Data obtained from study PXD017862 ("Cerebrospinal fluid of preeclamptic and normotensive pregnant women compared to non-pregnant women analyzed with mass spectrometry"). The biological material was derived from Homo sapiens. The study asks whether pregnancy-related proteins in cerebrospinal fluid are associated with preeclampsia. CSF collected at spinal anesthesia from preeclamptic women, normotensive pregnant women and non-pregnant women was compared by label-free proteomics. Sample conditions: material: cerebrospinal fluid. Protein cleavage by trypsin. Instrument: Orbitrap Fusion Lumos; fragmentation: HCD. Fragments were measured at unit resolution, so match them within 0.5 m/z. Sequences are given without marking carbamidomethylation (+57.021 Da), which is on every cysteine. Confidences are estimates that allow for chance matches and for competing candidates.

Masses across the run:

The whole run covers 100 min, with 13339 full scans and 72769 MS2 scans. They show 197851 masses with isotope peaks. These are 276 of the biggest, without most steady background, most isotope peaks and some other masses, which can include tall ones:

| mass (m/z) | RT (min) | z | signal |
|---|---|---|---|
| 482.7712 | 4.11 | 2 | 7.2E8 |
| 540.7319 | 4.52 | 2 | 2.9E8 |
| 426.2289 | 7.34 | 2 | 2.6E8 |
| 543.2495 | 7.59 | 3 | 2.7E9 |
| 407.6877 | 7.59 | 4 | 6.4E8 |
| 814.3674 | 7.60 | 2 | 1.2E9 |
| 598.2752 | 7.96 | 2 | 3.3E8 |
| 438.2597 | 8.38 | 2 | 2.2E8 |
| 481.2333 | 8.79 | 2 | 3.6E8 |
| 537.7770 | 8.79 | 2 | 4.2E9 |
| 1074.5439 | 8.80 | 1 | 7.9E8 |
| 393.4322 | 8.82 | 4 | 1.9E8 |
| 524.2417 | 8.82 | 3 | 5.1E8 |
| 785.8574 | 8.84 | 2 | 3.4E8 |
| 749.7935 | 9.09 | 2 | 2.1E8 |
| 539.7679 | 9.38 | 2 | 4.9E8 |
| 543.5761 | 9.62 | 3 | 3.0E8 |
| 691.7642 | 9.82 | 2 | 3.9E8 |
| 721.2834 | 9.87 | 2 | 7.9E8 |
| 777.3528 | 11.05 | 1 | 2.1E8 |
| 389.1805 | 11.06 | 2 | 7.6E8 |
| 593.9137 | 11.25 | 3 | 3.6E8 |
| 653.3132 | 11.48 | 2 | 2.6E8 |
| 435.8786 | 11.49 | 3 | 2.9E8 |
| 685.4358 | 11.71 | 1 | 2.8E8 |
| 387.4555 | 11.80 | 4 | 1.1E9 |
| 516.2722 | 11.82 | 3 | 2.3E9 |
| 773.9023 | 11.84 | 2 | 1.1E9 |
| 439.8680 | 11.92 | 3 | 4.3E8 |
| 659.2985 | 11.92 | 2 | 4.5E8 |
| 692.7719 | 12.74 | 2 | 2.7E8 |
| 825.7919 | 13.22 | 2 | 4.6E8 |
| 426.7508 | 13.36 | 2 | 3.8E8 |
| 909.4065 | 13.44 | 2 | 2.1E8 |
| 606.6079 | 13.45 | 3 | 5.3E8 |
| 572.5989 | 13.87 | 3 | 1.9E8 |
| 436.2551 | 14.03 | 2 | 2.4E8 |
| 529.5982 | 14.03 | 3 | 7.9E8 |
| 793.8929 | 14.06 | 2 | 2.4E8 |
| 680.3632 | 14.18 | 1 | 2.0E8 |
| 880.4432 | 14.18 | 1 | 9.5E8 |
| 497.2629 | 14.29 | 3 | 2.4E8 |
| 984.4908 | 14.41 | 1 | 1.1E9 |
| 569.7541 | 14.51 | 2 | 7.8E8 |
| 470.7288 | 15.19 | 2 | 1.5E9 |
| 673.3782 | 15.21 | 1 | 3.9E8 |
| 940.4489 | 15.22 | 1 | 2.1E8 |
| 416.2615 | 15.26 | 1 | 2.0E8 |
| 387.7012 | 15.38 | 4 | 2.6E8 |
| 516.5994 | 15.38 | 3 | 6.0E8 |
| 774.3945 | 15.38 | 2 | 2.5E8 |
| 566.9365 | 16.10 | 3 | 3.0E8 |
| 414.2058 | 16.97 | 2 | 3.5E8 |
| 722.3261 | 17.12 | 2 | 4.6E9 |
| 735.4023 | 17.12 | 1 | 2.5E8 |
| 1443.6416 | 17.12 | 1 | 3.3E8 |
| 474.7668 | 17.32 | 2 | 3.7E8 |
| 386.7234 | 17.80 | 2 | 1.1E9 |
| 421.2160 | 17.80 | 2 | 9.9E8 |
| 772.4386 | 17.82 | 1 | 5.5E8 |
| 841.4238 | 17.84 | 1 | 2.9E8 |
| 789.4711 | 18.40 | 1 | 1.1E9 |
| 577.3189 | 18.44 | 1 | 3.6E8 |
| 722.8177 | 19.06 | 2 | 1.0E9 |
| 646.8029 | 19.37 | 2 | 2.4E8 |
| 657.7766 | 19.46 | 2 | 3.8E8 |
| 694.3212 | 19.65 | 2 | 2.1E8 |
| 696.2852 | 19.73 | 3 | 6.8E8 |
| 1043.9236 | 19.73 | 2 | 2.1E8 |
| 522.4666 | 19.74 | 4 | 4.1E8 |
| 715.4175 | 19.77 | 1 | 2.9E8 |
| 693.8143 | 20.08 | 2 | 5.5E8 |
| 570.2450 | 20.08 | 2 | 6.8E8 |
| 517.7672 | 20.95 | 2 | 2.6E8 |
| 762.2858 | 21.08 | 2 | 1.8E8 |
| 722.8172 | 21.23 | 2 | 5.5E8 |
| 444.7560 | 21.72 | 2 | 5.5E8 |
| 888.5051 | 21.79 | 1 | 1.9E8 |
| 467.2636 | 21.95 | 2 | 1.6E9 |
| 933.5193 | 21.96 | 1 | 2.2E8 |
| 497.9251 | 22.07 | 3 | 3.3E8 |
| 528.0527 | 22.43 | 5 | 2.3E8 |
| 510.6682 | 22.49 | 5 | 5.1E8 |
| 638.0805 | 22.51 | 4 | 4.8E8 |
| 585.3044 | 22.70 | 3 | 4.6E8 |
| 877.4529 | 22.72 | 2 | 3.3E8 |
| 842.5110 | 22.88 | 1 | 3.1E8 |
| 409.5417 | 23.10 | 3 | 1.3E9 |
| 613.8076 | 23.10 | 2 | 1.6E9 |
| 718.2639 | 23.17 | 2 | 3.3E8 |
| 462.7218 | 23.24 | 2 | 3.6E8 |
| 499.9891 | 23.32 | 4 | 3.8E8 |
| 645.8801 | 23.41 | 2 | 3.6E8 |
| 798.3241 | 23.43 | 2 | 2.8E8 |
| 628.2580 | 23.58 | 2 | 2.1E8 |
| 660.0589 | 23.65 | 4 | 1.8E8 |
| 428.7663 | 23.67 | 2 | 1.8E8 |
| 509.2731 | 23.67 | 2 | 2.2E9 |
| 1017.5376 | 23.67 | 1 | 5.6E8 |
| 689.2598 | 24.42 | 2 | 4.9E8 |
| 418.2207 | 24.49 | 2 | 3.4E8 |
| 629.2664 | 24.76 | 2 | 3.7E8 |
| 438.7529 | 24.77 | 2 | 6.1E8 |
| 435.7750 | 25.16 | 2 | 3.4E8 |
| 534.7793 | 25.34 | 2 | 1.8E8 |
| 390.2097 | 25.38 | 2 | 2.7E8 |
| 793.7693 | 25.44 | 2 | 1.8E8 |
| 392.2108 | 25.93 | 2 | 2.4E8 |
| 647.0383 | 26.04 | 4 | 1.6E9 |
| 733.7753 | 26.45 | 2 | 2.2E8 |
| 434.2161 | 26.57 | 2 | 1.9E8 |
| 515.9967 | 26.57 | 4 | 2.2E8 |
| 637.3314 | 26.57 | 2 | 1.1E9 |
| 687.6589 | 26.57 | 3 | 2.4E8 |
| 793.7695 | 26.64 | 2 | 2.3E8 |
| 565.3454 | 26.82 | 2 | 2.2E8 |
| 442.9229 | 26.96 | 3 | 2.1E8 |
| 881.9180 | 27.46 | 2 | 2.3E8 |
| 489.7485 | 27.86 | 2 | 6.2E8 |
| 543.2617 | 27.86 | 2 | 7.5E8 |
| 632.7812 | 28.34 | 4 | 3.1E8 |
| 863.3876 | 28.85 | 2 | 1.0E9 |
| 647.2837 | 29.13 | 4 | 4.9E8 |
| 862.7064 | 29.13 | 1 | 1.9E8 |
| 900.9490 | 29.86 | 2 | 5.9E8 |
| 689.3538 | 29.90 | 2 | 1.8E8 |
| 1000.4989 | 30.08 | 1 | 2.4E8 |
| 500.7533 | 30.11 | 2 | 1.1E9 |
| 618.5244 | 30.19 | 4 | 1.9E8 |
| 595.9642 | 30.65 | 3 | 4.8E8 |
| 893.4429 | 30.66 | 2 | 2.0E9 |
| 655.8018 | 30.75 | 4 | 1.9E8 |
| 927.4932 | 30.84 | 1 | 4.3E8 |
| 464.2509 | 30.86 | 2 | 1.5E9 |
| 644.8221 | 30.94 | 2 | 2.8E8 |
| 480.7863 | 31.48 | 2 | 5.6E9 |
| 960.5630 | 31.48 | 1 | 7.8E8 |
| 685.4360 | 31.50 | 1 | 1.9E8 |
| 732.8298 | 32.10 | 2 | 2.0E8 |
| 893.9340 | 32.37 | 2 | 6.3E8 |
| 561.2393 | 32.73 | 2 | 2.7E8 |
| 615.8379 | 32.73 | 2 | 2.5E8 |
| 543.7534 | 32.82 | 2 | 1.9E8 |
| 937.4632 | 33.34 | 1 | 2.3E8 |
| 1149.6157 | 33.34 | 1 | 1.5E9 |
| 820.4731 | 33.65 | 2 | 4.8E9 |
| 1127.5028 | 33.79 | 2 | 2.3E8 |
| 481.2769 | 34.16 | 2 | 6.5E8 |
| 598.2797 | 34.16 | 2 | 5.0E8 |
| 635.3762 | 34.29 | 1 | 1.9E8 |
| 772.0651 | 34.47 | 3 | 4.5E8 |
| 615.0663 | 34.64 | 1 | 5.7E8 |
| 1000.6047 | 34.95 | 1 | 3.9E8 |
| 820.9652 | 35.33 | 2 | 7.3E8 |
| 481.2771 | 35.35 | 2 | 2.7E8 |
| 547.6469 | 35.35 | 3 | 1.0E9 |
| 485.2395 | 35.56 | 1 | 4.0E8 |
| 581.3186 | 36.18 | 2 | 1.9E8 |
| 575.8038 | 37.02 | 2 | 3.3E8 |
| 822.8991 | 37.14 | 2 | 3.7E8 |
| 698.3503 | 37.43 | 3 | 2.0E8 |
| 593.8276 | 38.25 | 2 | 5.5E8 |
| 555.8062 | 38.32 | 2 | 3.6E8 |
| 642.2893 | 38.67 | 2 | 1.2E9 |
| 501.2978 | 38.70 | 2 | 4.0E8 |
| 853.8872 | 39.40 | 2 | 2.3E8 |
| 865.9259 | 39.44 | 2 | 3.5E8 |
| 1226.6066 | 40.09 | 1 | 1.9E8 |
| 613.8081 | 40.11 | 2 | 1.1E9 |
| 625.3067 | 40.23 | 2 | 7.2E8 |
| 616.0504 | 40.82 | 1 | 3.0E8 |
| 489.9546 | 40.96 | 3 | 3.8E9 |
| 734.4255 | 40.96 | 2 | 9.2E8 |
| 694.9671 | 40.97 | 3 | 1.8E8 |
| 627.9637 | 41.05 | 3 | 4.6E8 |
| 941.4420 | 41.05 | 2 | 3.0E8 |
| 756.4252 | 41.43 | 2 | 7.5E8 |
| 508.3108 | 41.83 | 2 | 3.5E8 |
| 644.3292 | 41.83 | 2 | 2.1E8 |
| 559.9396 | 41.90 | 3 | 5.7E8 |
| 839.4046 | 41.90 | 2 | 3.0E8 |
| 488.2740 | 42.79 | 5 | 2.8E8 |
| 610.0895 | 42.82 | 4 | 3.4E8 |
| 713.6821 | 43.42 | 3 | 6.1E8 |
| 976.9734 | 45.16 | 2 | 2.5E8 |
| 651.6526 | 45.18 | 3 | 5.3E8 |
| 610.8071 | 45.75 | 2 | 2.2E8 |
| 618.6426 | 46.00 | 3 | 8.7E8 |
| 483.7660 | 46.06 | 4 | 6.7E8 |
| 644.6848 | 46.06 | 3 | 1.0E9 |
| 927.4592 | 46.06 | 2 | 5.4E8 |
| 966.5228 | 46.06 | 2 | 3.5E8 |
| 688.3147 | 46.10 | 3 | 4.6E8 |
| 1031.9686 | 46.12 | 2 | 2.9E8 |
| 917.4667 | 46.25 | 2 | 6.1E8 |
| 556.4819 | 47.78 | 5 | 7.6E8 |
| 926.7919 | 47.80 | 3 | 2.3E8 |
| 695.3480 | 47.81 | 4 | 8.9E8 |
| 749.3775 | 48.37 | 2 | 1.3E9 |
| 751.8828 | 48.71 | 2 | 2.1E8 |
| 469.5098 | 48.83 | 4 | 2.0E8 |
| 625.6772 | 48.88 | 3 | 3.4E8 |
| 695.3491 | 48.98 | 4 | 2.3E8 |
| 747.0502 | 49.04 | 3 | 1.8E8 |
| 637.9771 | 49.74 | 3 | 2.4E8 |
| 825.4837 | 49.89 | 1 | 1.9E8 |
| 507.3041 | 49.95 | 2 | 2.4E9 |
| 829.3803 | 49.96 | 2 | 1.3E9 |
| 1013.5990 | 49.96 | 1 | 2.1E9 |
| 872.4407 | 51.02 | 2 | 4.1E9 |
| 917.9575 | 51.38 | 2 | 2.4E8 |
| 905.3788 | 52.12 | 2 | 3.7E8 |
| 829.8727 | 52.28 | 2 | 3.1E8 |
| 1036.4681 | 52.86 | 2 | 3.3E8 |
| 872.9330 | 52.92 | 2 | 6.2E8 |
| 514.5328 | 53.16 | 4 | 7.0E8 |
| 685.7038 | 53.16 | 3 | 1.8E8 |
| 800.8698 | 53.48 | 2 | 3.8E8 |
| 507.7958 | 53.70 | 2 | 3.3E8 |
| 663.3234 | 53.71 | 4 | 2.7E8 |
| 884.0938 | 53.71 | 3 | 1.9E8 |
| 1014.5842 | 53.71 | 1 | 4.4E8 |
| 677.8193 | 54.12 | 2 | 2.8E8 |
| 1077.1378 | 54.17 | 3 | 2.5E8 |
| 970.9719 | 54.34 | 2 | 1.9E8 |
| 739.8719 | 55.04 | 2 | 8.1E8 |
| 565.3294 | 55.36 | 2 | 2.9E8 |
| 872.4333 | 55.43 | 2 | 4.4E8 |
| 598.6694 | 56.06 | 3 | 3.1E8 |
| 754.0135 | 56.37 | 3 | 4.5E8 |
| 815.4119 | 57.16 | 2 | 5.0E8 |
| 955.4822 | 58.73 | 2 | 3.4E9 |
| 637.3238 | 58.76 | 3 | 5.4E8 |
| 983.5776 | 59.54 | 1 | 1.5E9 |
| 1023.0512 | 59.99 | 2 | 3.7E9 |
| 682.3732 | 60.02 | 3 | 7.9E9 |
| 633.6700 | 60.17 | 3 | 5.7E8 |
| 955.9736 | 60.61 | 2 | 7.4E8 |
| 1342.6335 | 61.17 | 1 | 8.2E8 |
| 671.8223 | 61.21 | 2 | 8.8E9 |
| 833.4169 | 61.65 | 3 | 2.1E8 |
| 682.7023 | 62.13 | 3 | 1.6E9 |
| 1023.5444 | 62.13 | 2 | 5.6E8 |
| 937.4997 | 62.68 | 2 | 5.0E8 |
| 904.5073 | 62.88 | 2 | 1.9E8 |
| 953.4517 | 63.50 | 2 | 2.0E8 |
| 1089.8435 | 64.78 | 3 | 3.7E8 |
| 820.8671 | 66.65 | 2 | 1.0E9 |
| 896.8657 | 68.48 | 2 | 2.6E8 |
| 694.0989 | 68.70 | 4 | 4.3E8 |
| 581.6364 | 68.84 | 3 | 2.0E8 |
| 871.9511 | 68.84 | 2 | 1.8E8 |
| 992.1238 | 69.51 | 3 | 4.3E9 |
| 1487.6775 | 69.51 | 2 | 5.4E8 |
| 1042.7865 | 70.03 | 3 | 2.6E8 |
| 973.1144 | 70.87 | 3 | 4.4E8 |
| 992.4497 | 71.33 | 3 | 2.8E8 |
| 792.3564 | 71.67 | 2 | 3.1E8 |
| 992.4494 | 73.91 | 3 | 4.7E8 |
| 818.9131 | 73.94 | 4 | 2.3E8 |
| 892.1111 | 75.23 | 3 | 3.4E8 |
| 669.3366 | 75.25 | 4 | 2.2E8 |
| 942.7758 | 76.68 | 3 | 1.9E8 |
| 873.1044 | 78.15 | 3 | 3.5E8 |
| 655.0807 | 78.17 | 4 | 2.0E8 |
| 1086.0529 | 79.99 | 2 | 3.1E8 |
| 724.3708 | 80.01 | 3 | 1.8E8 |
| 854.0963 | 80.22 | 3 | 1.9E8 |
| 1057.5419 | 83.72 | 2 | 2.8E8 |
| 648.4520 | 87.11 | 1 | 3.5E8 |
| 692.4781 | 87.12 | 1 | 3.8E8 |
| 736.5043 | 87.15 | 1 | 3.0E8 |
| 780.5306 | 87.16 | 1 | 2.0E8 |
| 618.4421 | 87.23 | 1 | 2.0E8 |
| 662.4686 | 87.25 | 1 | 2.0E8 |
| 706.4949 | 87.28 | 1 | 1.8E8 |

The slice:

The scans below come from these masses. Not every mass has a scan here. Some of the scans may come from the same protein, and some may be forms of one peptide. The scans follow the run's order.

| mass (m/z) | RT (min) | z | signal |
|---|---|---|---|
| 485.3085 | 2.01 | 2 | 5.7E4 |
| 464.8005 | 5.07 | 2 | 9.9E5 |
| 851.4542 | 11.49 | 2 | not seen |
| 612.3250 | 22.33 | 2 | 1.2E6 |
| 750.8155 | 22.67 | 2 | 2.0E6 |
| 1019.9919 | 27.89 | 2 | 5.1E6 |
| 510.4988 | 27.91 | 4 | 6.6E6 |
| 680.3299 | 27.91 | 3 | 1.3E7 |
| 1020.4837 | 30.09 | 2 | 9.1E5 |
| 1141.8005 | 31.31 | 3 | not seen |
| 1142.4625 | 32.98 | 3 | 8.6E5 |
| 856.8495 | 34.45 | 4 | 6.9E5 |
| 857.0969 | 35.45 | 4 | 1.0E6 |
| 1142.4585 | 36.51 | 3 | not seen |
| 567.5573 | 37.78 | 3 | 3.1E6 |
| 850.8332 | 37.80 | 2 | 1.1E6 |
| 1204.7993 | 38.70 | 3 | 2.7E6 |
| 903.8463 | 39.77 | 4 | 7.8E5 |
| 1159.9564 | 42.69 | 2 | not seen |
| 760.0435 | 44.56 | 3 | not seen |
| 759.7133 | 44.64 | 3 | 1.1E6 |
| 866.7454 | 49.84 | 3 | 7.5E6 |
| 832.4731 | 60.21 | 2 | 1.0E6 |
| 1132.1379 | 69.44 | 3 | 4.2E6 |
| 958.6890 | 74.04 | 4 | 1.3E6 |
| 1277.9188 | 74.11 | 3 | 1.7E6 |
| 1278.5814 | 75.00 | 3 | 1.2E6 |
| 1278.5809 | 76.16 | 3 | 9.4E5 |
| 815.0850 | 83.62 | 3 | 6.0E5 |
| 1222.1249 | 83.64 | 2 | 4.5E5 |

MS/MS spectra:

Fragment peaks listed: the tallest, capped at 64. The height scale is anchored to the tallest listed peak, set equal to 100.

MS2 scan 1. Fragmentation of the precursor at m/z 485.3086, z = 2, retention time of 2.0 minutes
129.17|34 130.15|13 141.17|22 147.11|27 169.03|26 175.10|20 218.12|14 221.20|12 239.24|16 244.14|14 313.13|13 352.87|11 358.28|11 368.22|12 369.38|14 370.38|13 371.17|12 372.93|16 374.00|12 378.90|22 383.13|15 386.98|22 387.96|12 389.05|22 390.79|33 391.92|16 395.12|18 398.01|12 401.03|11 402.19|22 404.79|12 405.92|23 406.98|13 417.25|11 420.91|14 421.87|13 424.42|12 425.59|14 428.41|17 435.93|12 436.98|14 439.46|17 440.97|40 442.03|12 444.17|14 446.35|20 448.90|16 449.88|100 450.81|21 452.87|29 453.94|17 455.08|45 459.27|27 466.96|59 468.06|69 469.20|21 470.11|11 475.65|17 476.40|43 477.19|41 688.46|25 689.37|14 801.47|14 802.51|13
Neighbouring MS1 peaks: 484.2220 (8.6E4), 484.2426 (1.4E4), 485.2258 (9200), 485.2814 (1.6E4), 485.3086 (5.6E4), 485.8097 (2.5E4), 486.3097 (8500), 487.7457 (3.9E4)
Ranked matches:
#1 APLTKPSKK | 99%
From: Cell cycle exit and neuronal differentiation protein 1 (CEND1, Q8N111)
Ion assignments: 129.17 y1-H2O, 141.17 a2, 147.11 y1, 169.03 b2, 383.13 b4, 449.88 y8++, 459.27 y4, 476.40 parent-H2O++, 688.46 y6, 689.37 y6 13C, 801.47 y7

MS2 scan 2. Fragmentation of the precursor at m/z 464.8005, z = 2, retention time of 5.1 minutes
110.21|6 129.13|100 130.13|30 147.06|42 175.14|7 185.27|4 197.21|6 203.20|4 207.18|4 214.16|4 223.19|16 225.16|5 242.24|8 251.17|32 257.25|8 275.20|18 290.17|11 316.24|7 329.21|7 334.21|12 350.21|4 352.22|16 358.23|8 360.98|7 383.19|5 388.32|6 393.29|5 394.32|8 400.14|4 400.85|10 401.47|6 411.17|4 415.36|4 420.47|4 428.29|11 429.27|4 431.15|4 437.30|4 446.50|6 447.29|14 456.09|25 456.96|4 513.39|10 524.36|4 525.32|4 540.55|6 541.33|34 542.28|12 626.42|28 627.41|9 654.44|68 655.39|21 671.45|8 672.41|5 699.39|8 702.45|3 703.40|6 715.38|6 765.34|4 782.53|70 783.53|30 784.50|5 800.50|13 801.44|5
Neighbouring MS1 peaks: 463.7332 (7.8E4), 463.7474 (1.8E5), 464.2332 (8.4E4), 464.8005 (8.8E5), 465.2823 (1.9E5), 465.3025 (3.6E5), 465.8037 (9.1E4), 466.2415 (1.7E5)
Ranked matches:
#1 GRDVILKK | 99%
From: Neural cell adhesion molecule 1 (NCAM1, P13591)
Ion assignments: 129.13 y1-H2O, 147.06 y1, 197.21 b2-NH3, 214.16 b2, 251.17 y4++, 257.25 y2-H2O, 275.20 y2, 329.21 b3, 358.23 y6++, 388.32 y3, 411.17 b4-NH3, 428.29 b4, 429.27 b4 13C, 456.09 parent-H2O++, 513.39 a5, 524.36 b5-NH3, 541.33 b5, 542.28 b5 13C, 626.42 a6, 654.44 b6, 655.39 b6 13C, 782.53 b7, 783.53 b7 13C

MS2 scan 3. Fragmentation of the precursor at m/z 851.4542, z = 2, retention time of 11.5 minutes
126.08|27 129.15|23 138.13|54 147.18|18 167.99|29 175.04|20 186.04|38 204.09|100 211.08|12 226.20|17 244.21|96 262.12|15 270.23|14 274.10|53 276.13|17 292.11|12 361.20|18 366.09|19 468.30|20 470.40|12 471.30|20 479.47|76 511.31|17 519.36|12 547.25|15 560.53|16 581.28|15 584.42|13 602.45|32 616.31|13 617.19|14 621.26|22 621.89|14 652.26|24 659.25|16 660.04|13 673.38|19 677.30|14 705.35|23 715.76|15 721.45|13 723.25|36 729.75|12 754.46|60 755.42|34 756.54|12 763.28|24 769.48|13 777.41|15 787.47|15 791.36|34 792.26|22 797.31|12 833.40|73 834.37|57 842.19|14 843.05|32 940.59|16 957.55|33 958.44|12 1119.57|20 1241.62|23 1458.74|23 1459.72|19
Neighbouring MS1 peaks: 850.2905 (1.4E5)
Ranked matches:
#1 SSSQEKN(deam)GKGEVIIPK | 90%
From: N-acetyllactosaminide beta-1,3-N-acetylglucosaminyltransferase 2 (B3GNT2, Q9NY97)
Ion assignments: 129.15 y1-H2O, 147.18 y1, 175.04 b2, 226.20 y2-H2O, 244.21 y2, 262.12 b3, 470.40 y4, 519.36 b5 or y10-H2O++, 673.38 b13++, 940.59 y9, 1458.74 b14, 1459.72 b14 13C

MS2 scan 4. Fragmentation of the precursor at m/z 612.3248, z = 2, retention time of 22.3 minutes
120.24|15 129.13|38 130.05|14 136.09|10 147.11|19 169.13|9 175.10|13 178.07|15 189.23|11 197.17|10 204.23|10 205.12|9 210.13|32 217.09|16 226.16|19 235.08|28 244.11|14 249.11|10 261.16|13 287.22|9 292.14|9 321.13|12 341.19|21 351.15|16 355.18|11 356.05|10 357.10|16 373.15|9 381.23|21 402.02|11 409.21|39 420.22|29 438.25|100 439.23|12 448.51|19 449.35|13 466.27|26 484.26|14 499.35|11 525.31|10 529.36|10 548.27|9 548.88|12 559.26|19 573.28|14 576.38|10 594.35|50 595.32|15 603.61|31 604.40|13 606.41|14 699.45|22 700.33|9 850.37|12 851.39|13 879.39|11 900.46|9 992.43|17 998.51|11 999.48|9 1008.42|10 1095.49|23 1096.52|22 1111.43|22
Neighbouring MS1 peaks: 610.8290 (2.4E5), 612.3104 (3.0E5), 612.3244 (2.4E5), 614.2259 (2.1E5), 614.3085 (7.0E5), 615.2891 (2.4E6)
Ranked matches:
#1 KPFDYQALNK | 99%
From: Protocadherin Fat 2 (FAT2, Q9NYQ8)
Ion assignments: 120.24 Imm-F, 129.13 y1-H2O, 136.09 Imm-Y, 147.11 y1, 226.16 b2, 244.11 y2-NH3, 261.16 y2, 287.22 y5++, 355.18 b3-H2O, 373.15 b3, 548.27 y9++, 573.28 y5, 603.61 parent-H2O++, 850.37 b7, 851.39 y7, 998.51 y8, 1095.49 y9

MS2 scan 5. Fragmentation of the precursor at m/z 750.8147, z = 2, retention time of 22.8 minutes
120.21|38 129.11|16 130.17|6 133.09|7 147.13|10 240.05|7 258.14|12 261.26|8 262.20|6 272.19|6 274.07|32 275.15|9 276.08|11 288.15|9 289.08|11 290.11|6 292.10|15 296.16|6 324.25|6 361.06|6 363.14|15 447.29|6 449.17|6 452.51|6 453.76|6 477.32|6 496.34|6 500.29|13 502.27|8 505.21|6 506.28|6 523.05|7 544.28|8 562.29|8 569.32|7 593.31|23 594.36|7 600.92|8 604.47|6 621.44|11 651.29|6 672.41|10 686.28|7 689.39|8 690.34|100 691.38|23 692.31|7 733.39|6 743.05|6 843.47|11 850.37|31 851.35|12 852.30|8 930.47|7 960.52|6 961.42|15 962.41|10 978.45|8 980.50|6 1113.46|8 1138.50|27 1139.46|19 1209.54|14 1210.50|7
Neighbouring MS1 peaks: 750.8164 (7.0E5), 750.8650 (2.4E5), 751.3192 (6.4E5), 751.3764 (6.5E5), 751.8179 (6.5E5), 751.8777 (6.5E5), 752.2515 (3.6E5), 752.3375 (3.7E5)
Ranked matches:
#1 GSFACQCPPGYQ(deam)K | 98%
From: EGF-containing fibulin-like extracellular matrix protein 1 (EFEMP1, Q12805)
Ion assignments: 120.21 Imm-F, 129.11 y1-H2O, 147.13 y1, 258.14 y2-H2O, 274.07 b3-H2O, 276.08 y2, 292.10 b3, 363.14 b4, 496.34 y4, 505.21 b5-H2O, 523.05 b5, 593.31 y5, 594.36 y5 13C, 651.29 b6, 690.34 y6, 691.38 y6 13C, 850.37 y7, 851.35 y7 13C, 960.52 y8-H2O, 961.42 y8-NH3, 962.41 y8-NH3 13C, 978.45 y8, 1138.50 y9, 1139.46 y9 13C, 1209.54 y10, 1210.50 y10 13C

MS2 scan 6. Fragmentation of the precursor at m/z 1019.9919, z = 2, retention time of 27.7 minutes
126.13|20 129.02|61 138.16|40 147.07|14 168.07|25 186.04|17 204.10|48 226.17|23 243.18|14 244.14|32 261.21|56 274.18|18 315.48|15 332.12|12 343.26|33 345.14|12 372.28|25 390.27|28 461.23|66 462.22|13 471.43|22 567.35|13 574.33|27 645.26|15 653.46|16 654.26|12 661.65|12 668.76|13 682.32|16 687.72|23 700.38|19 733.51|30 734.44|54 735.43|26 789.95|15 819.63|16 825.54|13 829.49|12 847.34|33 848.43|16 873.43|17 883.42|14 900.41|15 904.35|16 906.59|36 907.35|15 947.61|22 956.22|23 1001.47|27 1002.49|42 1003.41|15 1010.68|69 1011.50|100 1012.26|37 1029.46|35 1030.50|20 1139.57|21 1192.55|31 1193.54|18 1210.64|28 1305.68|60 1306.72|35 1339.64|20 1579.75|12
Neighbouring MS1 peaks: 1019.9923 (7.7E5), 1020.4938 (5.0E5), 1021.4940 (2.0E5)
Ranked matches:
#1 KVDKNDEAEYICIAENK | 99%
From: Neural cell adhesion molecule 1 (NCAM1, P13591)
Ion assignments: 147.07 y1, 243.18 y2-H2O, 244.14 y2-NH3, 261.21 y2, 343.26 b3, 372.28 y3-H2O, 390.27 y3, 461.23 y4, 462.22 y4 13C, 471.43 b4, 567.35 b5-H2O, 574.33 y5, 653.46 b11++, 682.32 b6-H2O, 700.38 b6, 733.51 b12++, 734.44 y6, 735.43 y6 13C, 789.95 b13++, 825.54 b14++, 829.49 b7, 847.34 y7, 848.43 y7 13C, 883.42 b8-NH3, 900.41 b8, 906.59 y15++, 956.22 y16++, 1010.68 y8, 1029.46 b9, 1030.50 b9 13C, 1139.57 y9, 1192.55 b10, 1193.54 b10 13C, 1210.64 y10, 1305.68 b11, 1306.72 b11 13C, 1339.64 y11

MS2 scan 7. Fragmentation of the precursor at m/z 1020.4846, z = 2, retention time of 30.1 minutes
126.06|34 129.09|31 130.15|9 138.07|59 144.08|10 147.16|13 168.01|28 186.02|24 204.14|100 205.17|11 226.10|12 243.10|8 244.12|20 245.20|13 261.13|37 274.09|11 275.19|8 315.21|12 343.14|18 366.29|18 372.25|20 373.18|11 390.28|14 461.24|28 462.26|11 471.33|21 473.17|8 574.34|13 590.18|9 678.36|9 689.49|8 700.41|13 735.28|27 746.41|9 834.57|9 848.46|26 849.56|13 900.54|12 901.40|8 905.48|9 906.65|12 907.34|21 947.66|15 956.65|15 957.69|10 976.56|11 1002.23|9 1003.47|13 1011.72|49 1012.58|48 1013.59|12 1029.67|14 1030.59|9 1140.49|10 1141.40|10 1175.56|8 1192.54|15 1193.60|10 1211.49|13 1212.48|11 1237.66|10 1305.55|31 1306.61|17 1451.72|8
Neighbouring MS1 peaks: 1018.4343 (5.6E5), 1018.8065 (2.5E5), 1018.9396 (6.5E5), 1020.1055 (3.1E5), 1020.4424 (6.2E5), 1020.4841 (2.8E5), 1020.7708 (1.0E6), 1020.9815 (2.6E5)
Ranked matches: not identified

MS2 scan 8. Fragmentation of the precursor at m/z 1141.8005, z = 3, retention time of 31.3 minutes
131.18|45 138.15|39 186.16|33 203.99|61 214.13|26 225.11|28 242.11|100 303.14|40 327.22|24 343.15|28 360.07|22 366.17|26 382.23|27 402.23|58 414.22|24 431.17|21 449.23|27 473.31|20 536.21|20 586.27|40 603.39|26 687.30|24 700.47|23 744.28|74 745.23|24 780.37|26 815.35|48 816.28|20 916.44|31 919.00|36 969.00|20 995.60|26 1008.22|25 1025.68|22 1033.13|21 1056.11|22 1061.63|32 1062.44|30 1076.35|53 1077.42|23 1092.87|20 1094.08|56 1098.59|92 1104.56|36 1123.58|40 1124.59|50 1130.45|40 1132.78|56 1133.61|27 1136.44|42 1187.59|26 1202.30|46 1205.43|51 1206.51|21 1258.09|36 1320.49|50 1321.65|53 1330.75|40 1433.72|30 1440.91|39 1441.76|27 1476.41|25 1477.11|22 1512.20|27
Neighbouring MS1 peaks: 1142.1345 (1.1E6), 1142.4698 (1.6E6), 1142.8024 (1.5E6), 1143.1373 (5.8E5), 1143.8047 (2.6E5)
Ranked matches:
#1 IQCAAGYEQSEHNVCQDIDECTAGTHNCR | 99%
From: EGF-containing fibulin-like extracellular matrix protein 1 (EFEMP1, Q12805)
Ion assignments: 214.13 a2, 225.11 b2-NH3 or y3++, 242.11 b2, 402.23 b3, 431.17 y3-H2O, 449.23 y3, 473.31 b4, 586.27 y4, 603.39 y10++, 687.30 y5, 744.28 y6, 745.23 y6 13C, 815.35 y7, 816.28 y7 13C, 916.44 y8, 919.00 y15++, 1008.22 y26+++, 1025.68 y17++, 1061.63 y27+++, 1076.35 y9, 1077.42 y9 13C, 1094.08 y18++, 1202.30 y20++, 1205.43 y10, 1206.51 y10 13C, 1320.49 y11, 1330.75 y22++, 1433.72 y12, 1440.91 y24++, 1476.41 y25++

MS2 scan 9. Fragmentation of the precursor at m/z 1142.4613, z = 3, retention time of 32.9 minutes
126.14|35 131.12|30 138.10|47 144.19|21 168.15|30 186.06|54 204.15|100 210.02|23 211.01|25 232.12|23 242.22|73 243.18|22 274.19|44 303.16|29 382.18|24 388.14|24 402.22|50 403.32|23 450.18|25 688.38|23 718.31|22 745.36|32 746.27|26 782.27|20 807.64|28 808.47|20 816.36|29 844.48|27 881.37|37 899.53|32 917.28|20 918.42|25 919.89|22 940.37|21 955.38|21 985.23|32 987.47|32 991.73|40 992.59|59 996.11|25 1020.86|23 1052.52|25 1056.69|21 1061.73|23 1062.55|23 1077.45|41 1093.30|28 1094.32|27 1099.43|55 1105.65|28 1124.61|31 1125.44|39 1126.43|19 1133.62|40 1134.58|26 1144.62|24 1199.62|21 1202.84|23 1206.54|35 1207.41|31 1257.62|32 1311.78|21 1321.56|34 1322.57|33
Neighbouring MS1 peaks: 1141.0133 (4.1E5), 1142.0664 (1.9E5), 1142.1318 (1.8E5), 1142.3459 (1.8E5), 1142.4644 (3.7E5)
Ranked matches:
#1 IQCAAGYEQSEHNVCQDIDECTAGTHN(deam)CR as its M+1 isotope | 85%
From: EGF-containing fibulin-like extracellular matrix protein 1 (EFEMP1, Q12805)
Ion assignments: 168.15 y2++, 242.22 b2, 402.22 b3, 450.18 y3, 688.38 y5, 745.36 y6, 816.36 y7, 992.59 b26+++, 996.11 b17++, 1052.52 b18++, 1077.45 y9, 1202.84 y20++, 1206.54 y10, 1207.41 y10 13C, 1321.56 y11, 1322.57 y11 13C

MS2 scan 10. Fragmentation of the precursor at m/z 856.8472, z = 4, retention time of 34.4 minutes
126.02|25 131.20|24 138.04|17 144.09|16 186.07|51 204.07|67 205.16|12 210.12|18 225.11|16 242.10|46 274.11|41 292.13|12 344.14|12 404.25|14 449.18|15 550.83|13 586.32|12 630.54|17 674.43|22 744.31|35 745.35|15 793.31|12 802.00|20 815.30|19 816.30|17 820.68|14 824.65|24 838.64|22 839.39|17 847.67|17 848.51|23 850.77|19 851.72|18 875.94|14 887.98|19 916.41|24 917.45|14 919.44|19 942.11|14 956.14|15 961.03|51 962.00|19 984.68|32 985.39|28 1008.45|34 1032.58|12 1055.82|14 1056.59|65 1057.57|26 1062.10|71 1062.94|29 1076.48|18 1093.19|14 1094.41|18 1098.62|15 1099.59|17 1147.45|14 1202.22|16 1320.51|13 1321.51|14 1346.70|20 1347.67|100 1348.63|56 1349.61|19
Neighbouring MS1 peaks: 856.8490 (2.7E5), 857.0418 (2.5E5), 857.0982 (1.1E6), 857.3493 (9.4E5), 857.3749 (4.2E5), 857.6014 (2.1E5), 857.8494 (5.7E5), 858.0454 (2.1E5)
Against scan 8, this peptide measures about 0.98 Da heavier. Recurring here: that scan's y7, y8, y9, y11, y15++, y18++, y26+++ and y27+++.
Ranked matches:
#1 IQCAAGYEQSEHNVCQ(deam)DIDECTAGTHNCR | 75%
#2 IQCAAGYEQSEHN(deam)VCQDIDECTAGTHNCR | 10%
From: EGF-containing fibulin-like extracellular matrix protein 1 (EFEMP1, Q12805)
Ion assignments for the leading candidate: 225.11 b2-NH3 or y3++, 242.10 b2, 344.14 y5++, 449.18 y3, 586.32 y4, 744.31 y6, 745.35 y6 13C, 815.30 y7, 887.98 y22+++, 916.41 y8, 917.45 y8 13C, 919.44 y15++, 961.03 y24+++, 984.68 y25+++, 1008.45 y26+++, 1062.10 y27+++, 1076.48 y9, 1094.41 y18++, 1320.51 y11, 1321.51 y11 13C

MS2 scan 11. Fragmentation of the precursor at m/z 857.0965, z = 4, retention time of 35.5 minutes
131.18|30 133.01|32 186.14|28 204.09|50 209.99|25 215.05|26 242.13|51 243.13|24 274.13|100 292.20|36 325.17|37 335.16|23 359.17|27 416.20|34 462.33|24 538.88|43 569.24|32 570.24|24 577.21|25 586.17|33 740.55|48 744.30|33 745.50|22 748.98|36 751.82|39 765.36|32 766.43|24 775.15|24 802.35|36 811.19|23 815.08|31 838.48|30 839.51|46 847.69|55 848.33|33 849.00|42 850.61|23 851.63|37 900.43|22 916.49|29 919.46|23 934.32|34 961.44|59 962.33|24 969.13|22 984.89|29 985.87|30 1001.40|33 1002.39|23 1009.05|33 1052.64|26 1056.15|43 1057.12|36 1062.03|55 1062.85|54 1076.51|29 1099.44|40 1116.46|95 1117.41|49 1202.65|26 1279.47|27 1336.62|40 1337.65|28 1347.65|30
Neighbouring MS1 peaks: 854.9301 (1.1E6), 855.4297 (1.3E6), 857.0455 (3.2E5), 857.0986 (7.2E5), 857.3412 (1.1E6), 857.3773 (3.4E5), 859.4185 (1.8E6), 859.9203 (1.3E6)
Ranked matches:
#1 IQCAAGYEQSEHNVCQ(deam)DIDECTAGTHNCR as its M+1 isotope | 65%
#2 IQ(deam)CAAGYEQSEHNVCQ(deam)DIDECTAGTHNCR | 10%
#3 IQCAAGYEQ(deam)SEHNVCQ(deam)DIDECTAGTHNCR | 5%
From: EGF-containing fibulin-like extracellular matrix protein 1 (EFEMP1, Q12805), if the peptide is right
Ion assignments for the leading candidate: 242.13 b2, 335.16 y2, 538.88 y9++, 586.17 y4, 744.30 y6, 775.15 y13++, 802.35 y20+++, 839.51 y14++, 916.49 y8, 919.46 y15++, 961.44 y24+++, 969.13 y16++, 984.89 y25+++, 1062.03 y27+++, 1076.51 y9, 1202.65 y20++

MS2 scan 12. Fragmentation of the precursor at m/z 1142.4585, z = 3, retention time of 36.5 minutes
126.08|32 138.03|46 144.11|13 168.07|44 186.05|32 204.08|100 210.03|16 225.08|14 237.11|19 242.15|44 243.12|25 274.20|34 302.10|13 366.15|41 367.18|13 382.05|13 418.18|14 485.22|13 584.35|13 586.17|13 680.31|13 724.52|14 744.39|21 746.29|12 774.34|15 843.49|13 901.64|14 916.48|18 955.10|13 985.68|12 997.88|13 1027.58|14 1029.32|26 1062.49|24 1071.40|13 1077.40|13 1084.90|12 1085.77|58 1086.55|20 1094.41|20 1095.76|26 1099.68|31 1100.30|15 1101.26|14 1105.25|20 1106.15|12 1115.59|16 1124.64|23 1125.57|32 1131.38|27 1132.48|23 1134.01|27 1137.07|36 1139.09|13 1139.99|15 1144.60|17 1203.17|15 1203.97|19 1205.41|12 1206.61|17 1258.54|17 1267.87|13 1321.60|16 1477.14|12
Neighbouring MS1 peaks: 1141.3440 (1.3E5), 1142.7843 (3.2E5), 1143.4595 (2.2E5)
Ranked matches:
#1 IQCAAGYEQSEHN(deam)VCQDIDECTAGTHNCR as its M+1 isotope | 30%
#2 IQCAAGYEQ(deam)SEHNVCQ(deam)DIDECTAGTHNCR | 20%
#3 IQCAAGYEQ(deam)SEHN(deam)VCQDIDECTAGTHNCR | 10%
#4 IQCAAGYEQSEHN(deam)VCQ(deam)DIDECTAGTHNCR | 10%
From: EGF-containing fibulin-like extracellular matrix protein 1 (EFEMP1, Q12805), if the peptide is right
Ion assignments for the leading candidate: 168.07 y2++, 225.08 b2-NH3 or y3++, 242.15 b2, 586.17 y4, 744.39 y6, 746.29 b7-H2O, 916.48 y8, 1094.41 y18++, 1205.41 y10

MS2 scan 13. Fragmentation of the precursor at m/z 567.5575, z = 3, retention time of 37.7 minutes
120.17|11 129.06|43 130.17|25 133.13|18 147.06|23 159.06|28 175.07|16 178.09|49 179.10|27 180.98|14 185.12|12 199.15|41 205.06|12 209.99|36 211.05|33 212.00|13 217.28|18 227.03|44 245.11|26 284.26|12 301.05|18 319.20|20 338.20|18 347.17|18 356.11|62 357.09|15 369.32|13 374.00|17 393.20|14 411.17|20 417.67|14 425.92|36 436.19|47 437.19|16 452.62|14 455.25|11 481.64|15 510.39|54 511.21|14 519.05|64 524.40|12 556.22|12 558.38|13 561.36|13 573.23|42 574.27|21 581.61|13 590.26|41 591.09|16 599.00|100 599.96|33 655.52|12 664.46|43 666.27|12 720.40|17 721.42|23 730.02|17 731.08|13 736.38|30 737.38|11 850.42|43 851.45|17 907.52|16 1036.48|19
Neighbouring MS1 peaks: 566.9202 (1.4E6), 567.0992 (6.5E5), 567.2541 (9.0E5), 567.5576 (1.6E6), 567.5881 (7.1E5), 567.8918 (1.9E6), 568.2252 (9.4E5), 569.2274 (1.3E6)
Ranked matches:
#1 EDEMCWNYHGGFR | 99%
From: EGF-containing fibulin-like extracellular matrix protein 1 (EFEMP1, Q12805)
Ion assignments: 120.17 Imm-F, 159.06 Imm-W, 175.07 y1, 245.11 b2, 356.11 b3-H2O, 357.09 b3-H2O 13C, 374.00 b3, 425.92 y7++, 436.19 y4, 437.19 y4 13C, 519.05 y8++, 573.23 y5, 574.27 y5 13C, 599.00 y9++, 664.46 y10++, 736.38 y6, 737.38 y6 13C, 850.42 y7, 851.45 y7 13C, 1036.48 y8

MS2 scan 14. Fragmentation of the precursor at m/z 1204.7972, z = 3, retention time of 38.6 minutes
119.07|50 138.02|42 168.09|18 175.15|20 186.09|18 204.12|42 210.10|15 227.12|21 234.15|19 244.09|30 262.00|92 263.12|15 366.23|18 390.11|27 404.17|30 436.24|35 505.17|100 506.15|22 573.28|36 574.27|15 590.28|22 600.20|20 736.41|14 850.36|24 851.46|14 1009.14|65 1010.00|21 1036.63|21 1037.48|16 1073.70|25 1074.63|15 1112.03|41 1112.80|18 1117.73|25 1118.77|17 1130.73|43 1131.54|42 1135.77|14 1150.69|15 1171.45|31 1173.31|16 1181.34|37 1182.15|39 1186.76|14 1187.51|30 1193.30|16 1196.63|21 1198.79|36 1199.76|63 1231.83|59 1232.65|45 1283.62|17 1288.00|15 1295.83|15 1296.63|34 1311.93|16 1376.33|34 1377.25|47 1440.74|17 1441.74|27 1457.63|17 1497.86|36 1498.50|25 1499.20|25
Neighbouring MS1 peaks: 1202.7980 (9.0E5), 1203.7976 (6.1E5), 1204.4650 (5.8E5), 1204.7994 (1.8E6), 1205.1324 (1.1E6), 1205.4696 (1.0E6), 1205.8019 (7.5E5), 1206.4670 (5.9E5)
Ranked matches:
#1 TCQDINECETTNECREDEMCWNYHGGFR as its M+1 isotope | 35%
#2 TCQDINECETTNECREDEMCWN(deam)YHGGFR | 30%
#3 TCQDINECETTN(deam)ECREDEMCWNYHGGFR | 15%
From: EGF-containing fibulin-like extracellular matrix protein 1 (EFEMP1, Q12805), if the peptide is right
Ion assignments for the leading candidate: 175.15 y1, 234.15 a2, 244.09 b2-H2O, 262.00 b2, 390.11 b3, 436.24 y4, 505.17 b4, 506.15 b4 13C, 573.28 y5, 574.27 y5 13C, 590.28 a5, 600.20 b5-H2O, 736.41 y6, 850.36 y7, 851.46 y7 13C, 1009.14 y15++, 1036.63 y8 or y24+++, 1073.70 y16++, 1117.73 y26+++, 1130.73 y17++, 1181.34 y18++, 1196.63 y9, 1198.79 parent-H2O+++, 1231.83 y19++, 1295.83 y20++, 1376.33 y21++, 1440.74 y22++, 1497.86 y23++

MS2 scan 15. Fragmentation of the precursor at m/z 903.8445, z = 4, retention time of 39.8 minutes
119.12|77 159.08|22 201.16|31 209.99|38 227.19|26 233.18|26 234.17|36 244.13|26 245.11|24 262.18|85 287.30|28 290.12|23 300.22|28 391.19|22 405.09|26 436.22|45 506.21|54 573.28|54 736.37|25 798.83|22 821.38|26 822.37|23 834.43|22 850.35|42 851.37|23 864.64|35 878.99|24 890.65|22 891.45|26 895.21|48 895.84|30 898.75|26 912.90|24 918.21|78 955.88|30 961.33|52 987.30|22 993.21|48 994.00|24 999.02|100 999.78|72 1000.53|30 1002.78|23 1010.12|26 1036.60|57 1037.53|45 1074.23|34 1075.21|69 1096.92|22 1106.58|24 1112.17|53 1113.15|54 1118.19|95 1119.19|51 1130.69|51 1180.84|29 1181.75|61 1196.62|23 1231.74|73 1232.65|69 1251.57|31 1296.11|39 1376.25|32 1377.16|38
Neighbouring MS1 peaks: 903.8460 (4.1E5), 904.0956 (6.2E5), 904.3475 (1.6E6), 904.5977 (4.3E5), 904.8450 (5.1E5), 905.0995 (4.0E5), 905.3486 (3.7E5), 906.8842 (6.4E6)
Against scan 13, the neutral mass is about 1911.70 Da heavier. The peaks in common include scan 13's y4, y5, y6, y7 and y8.
Ranked matches:
#1 TCQ(deam)DINECETTNECREDEMCWNYHGGFR | 95%
From: EGF-containing fibulin-like extracellular matrix protein 1 (EFEMP1, Q12805)
Ion assignments: 159.08 Imm-W, 234.17 a2, 244.13 b2-H2O, 262.18 b2, 287.30 y5++, 391.19 b3, 436.22 y4, 506.21 b4, 573.28 y5, 736.37 y6, 798.83 b13++, 821.38 y19+++, 834.43 a7, 850.35 y7, 851.37 y7 13C, 864.64 y20+++, 878.99 b14++, 999.02 y23+++, 1036.60 y8, 1037.53 y8 13C, 1118.19 y26+++, 1130.69 y17++, 1180.84 y18++, 1196.62 y9, 1231.74 y19++, 1296.11 y20++, 1376.25 y21++

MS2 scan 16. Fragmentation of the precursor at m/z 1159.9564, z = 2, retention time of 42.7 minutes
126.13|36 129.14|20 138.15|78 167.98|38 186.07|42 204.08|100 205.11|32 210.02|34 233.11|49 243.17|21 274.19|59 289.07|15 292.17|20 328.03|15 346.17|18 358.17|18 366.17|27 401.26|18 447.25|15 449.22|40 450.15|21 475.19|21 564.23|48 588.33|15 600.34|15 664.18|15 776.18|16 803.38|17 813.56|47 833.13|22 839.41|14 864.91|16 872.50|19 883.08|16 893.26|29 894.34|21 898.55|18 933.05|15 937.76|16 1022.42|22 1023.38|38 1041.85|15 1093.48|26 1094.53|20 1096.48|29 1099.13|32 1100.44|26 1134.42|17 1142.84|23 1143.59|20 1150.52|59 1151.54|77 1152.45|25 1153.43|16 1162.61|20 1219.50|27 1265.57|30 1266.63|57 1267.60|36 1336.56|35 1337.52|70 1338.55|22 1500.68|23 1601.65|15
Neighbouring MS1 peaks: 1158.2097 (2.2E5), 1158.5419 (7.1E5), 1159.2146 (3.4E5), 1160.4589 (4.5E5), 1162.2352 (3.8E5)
Ranked matches: no peptide assigned

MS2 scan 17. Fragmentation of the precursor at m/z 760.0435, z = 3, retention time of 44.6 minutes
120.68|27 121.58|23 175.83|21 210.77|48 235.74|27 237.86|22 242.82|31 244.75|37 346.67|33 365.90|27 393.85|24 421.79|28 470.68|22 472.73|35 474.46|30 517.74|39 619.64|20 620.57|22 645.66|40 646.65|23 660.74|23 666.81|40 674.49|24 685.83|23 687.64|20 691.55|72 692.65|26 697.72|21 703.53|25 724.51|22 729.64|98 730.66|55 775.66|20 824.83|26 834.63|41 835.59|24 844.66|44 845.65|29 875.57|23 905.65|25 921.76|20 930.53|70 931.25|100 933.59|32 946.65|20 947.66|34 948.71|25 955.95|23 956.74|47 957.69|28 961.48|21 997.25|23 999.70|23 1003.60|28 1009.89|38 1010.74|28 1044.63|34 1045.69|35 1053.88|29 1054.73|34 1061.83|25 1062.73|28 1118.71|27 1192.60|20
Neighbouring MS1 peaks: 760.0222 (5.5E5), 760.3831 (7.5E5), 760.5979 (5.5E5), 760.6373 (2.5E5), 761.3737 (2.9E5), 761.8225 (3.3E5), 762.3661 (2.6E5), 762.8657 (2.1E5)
Ranked matches:
#1 GTTPESN(deam)KDGVFSLDPDTGVIK | 35%
#2 GTTPESNKDGVFSLDPDTGVIK as its M+1 isotope | 10%
From: Protocadherin Fat 2 (FAT2, Q9NYQ8), if the peptide is right
Ion assignments for the leading candidate: 517.74 y5, 674.49 y13++, 729.64 y7, 730.66 y7 13C, 775.66 b15++, 844.66 y8, 845.65 y8 13C, 961.48 y18++, 1009.89 y19++ or b20++, 1044.63 y10

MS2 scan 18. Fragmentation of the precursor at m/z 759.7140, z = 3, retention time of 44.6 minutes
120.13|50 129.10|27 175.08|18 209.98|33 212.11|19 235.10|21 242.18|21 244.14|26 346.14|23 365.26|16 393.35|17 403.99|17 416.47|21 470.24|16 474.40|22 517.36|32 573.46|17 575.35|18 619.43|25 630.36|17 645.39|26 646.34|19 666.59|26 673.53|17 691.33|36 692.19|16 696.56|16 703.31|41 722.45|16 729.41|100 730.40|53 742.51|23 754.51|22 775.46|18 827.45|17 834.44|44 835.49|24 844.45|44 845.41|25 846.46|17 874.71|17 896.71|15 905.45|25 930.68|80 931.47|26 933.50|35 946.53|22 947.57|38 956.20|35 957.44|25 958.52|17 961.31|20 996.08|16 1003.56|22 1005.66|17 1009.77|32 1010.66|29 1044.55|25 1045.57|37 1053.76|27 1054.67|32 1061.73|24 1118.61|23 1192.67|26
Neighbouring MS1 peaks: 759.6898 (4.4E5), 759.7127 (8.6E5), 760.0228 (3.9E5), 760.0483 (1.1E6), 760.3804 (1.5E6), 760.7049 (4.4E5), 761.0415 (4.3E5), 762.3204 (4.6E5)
Ranked matches:
#1 GTTPESNKDGVFSLDPDTGVIK | 99%
From: Protocadherin Fat 2 (FAT2, Q9NYQ8)
Ion assignments: 120.13 Imm-F, 129.10 y1-H2O, 242.18 y2-H2O or b3-H2O, 365.26 y7++, 517.36 y5, 729.41 y7, 730.40 y7 13C, 827.45 y8-NH3, 844.45 y8, 845.41 y8 13C, 896.71 y17++, 961.31 y18++, 1009.77 y19++ or b20++, 1044.55 y10

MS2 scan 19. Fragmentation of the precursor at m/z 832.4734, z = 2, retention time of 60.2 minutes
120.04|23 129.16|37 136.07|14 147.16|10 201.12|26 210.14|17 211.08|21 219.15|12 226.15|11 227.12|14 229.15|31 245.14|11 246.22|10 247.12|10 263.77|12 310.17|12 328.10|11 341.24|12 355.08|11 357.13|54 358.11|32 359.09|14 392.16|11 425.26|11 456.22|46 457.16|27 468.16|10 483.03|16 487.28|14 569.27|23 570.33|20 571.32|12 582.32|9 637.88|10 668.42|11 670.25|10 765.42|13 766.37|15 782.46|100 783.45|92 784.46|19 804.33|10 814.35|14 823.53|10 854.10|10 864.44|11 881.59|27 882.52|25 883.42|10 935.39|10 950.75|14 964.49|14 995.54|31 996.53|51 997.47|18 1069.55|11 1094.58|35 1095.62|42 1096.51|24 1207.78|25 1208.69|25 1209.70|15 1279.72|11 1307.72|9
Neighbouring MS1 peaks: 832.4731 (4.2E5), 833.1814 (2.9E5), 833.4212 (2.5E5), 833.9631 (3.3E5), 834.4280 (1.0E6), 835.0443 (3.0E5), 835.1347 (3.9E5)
Ranked matches:
#1 DIQVIVN(deam)VPPTIQAR | 75%
#2 DIQVIVNVPPTIQ(deam)AR | 15%
From: Neural cell adhesion molecule 1 (NCAM1, P13591)
Ion assignments for the leading candidate: 201.12 a2, 211.08 b2-H2O, 229.15 b2, 357.13 b3, 456.22 b4, 487.28 y4, 569.27 b5, 668.42 b6, 765.42 b7-H2O or y7-NH3, 766.37 b7-NH3, 782.46 y7, 823.53 parent-H2O++, 864.44 b8-H2O, 881.59 y8, 996.53 y9, 997.47 y9 13C, 1095.62 y10, 1096.51 y10 13C, 1208.69 y11, 1209.70 y11 13C, 1307.72 y12

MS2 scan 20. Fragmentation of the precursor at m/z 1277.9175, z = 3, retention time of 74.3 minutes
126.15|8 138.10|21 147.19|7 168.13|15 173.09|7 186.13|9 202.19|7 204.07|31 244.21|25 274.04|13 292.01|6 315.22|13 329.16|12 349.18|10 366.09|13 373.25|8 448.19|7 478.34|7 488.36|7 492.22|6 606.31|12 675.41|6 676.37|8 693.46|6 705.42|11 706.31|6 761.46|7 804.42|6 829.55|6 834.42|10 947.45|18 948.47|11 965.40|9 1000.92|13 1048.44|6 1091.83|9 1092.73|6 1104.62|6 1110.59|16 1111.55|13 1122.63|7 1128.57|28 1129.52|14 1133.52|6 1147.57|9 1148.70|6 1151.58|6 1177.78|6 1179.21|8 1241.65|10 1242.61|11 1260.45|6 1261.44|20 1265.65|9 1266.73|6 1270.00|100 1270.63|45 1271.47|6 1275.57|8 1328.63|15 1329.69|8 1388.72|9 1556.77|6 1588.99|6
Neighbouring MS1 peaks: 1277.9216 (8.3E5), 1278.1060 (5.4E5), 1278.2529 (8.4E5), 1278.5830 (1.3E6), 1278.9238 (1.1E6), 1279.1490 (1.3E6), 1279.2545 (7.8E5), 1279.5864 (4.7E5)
Ranked matches:
#1 SIQYTDAGEYICTASNTIGQDSQSMYLEVQYAPK | 90%
From: Neural cell adhesion molecule 1 (NCAM1, P13591)
Ion assignments: 147.19 y1, 173.09 a2, 244.21 y2, 315.22 y3, 329.16 b3, 478.34 y4, 492.22 b4, 606.31 y5, 705.42 y6, 706.31 y6 13C, 761.46 b7-H2O, 834.42 y7, 947.45 y8 or b9-H2O, 965.40 b9, 1110.59 y9, 1111.55 y9 13C, 1128.57 b10, 1129.52 b10 13C, 1241.65 y10, 1328.63 y11, 1329.69 y11 13C, 1556.77 b14-NH3

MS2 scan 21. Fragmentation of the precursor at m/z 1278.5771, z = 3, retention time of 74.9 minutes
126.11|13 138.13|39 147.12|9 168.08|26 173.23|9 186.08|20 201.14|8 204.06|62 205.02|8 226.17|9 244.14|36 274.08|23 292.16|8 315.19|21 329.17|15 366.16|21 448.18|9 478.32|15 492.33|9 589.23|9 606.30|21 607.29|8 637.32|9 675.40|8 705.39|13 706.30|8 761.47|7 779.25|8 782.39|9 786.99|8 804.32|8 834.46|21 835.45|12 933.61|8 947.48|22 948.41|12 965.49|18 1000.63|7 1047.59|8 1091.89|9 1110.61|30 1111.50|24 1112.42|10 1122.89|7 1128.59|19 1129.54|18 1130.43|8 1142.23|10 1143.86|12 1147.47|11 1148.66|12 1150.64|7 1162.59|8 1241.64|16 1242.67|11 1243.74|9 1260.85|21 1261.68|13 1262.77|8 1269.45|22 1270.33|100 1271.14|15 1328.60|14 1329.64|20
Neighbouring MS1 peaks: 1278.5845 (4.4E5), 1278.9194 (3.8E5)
Ranked matches:
#1 SIQYTDAGEYICTASNTIGQ(deam)DSQSMYLEVQYAPK as its M+1 isotope | 50%
#2 SIQYTDAGEYICTASNTIGQDSQ(deam)SMYLEVQYAPK as its M+1 isotope | 35%
From: Neural cell adhesion molecule 1 (NCAM1, P13591)
Ion assignments for the leading candidate: 147.12 y1, 173.23 a2, 201.14 b2, 226.17 y2-H2O, 244.14 y2, 315.19 y3, 329.17 b3, 478.32 y4, 492.33 b4, 606.30 y5, 607.29 y5 13C, 705.39 y6, 761.47 b7-H2O, 779.25 b7, 834.46 y7, 835.45 y7 13C, 947.48 y8, 965.49 b9, 1110.61 y9, 1128.59 b10, 1241.64 y10, 1242.67 y10 13C, 1328.60 y11

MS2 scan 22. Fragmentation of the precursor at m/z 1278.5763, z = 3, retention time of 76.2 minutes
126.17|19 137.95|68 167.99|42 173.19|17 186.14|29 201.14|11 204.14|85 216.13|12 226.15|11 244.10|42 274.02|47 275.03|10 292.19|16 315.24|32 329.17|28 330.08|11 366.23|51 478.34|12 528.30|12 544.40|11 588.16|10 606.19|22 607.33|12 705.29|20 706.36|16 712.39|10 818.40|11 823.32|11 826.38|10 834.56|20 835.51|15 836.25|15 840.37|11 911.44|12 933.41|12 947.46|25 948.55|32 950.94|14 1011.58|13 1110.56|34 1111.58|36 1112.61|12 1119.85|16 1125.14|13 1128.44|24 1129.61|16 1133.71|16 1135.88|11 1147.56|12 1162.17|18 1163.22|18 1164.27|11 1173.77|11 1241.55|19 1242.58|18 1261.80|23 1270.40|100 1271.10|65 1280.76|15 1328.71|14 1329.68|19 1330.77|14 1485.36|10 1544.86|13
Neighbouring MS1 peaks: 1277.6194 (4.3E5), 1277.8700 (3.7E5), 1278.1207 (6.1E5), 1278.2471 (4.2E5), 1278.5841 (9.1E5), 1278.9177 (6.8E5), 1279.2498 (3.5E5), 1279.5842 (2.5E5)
Ranked matches:
#1 SIQYTDAGEYICTASNTIGQ(deam)DSQSMYLEVQ(deam)YAPK | 40%
#2 SIQYTDAGEYICTASN(deam)TIGQDSQSMYLEVQ(deam)YAPK | 35%
#3 SIQYTDAGEYICTASNTIGQDSQ(deam)SMYLEVQ(deam)YAPK | 10%
From: Neural cell adhesion molecule 1 (NCAM1, P13591)
Ion assignments for the leading candidate: 173.19 a2, 201.14 b2, 226.15 y2-H2O, 244.10 y2, 315.24 y3, 329.17 b3, 478.34 y4, 607.33 y5, 706.36 y6, 818.40 b8-H2O or y7-NH3, 836.25 b8, 947.46 b9-H2O, 948.55 y8, 1110.56 b10-H2O, 1111.58 y9, 1112.61 y9 13C, 1128.44 b10, 1129.61 b10 13C, 1241.55 b11, 1242.58 y10, 1329.68 y11, 1330.77 y11 13C, 1544.86 y13

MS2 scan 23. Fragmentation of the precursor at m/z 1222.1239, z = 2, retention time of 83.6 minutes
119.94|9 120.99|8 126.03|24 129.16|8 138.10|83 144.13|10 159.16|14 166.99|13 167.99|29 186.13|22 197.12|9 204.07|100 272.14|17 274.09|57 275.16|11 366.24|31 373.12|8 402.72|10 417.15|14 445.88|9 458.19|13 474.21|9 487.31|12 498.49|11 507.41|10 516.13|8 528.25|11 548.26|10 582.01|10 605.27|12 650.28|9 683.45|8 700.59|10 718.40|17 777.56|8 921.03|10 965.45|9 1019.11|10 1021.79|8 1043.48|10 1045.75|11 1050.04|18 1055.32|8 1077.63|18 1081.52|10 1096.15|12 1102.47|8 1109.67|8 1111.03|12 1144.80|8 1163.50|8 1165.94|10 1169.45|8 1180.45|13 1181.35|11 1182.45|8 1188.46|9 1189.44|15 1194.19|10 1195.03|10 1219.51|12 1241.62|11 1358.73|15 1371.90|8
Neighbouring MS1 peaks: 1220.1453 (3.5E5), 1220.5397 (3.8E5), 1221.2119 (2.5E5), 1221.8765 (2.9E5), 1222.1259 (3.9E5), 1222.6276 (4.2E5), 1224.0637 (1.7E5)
Ranked matches:
#1 ADTFLGIENLEYLQADYNLIK | 90%
From: SLIT and NTRK-like protein 4 (SLITRK4, Q8IW52)
Ion assignments: 119.94 Imm-F, 129.16 y1-H2O, 159.16 a2, 373.12 y3, 417.15 b4-H2O, 487.31 y4, 548.26 b5, 605.27 b6, 650.28 y5, 718.40 b7, 1077.63 y9

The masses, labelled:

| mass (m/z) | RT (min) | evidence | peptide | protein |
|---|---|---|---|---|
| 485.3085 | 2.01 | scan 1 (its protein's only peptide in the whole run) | APLTKPSKK | CEND1 (rests on one peptide) |
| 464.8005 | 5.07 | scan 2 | GRDVILKK | NCAM1 |
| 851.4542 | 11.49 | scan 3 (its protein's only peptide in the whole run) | SSSQEKN(deam)GKGEVIIPK | B3GNT2 (rests on one peptide) |
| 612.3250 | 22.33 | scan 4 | KPFDYQALNK | FAT2 |
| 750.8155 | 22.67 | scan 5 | GSFACQCPPGYQ(deam)K | EFEMP1 |
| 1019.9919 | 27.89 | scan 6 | KVDKNDEAEYICIAENK | NCAM1 |
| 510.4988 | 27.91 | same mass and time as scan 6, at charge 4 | KVDKNDEAEYICIAENK | NCAM1 |
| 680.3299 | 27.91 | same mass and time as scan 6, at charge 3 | KVDKNDEAEYICIAENK | NCAM1 |
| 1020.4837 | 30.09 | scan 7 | unknown | - |
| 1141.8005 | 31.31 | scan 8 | IQCAAGYEQSEHNVCQDIDECTAGTHNCR | EFEMP1 |
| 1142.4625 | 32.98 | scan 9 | IQCAAGYEQSEHNVCQDIDECTAGTHN(deam)CR as its M+1 isotope | EFEMP1 |
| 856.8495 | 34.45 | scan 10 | IQCAAGYEQSEHNVCQ(deam)DIDECTAGTHNCR (site uncertain) | EFEMP1 |
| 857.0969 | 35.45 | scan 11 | IQCAAGYEQSEHNVCQ(deam)DIDECTAGTHNCR as its M+1 isotope (uncertain) | EFEMP1, if the peptide is right |
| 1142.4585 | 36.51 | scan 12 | IQCAAGYEQSEHN(deam)VCQDIDECTAGTHNCR as its M+1 isotope (only a guess) | EFEMP1, if the peptide is right |
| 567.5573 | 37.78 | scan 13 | EDEMCWNYHGGFR | EFEMP1 |
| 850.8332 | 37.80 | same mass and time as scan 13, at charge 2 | EDEMCWNYHGGFR | EFEMP1 |
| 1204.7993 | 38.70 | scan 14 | TCQDINECETTNECREDEMCWNYHGGFR as its M+1 isotope (only a guess) | EFEMP1, if the peptide is right |
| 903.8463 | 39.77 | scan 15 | TCQ(deam)DINECETTNECREDEMCWNYHGGFR | EFEMP1 |
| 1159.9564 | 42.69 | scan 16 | unknown | - |
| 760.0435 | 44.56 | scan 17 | GTTPESN(deam)KDGVFSLDPDTGVIK (only a guess) | FAT2, if the peptide is right |
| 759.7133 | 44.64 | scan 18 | GTTPESNKDGVFSLDPDTGVIK | FAT2 |
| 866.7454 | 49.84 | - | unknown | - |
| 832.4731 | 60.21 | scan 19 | DIQVIVN(deam)VPPTIQAR (site uncertain) | NCAM1 |
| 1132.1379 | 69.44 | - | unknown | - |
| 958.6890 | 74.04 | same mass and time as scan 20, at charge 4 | SIQYTDAGEYICTASNTIGQDSQSMYLEVQYAPK | NCAM1 |
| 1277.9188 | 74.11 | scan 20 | SIQYTDAGEYICTASNTIGQDSQSMYLEVQYAPK | NCAM1 |
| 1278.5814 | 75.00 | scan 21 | SIQYTDAGEYICTASNTIGQ(deam)DSQSMYLEVQYAPK as its M+1 isotope (uncertain) | NCAM1 |
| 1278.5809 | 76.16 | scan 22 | SIQYTDAGEYICTASNTIGQ(deam)DSQSMYLEVQ(deam)YAPK (site uncertain) | NCAM1 |
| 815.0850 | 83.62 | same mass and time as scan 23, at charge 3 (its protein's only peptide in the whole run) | ADTFLGIENLEYLQADYNLIK | SLITRK4 (rests on one peptide) |
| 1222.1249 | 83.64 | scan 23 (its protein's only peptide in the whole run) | ADTFLGIENLEYLQADYNLIK | SLITRK4 (rests on one peptide) |

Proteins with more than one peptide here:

- Scans 2, 6, 19, 20, 21 and 22: 4 peptides of Neural cell adhesion molecule 1 (NCAM1, P13591). These scans cover residues 155-162, 203-217, 276-292 and 384-417 of its 858 residues.
- Scans 4 and 18: 2 peptides of Protocadherin Fat 2 (FAT2, Q9NYQ8). These scans cover residues 2129-2138 and 2729-2750 of its 4349 residues. Scan 17 may belong here too.
- Scans 5, 8, 9, 10, 13 and 15: 4 peptides of EGF-containing fibulin-like extracellular matrix protein 1 (EFEMP1, Q12805). These scans cover residues 157-185, 195-207 and 331-358 of its 493 residues. Scans 11, 12 and 14 may belong here too.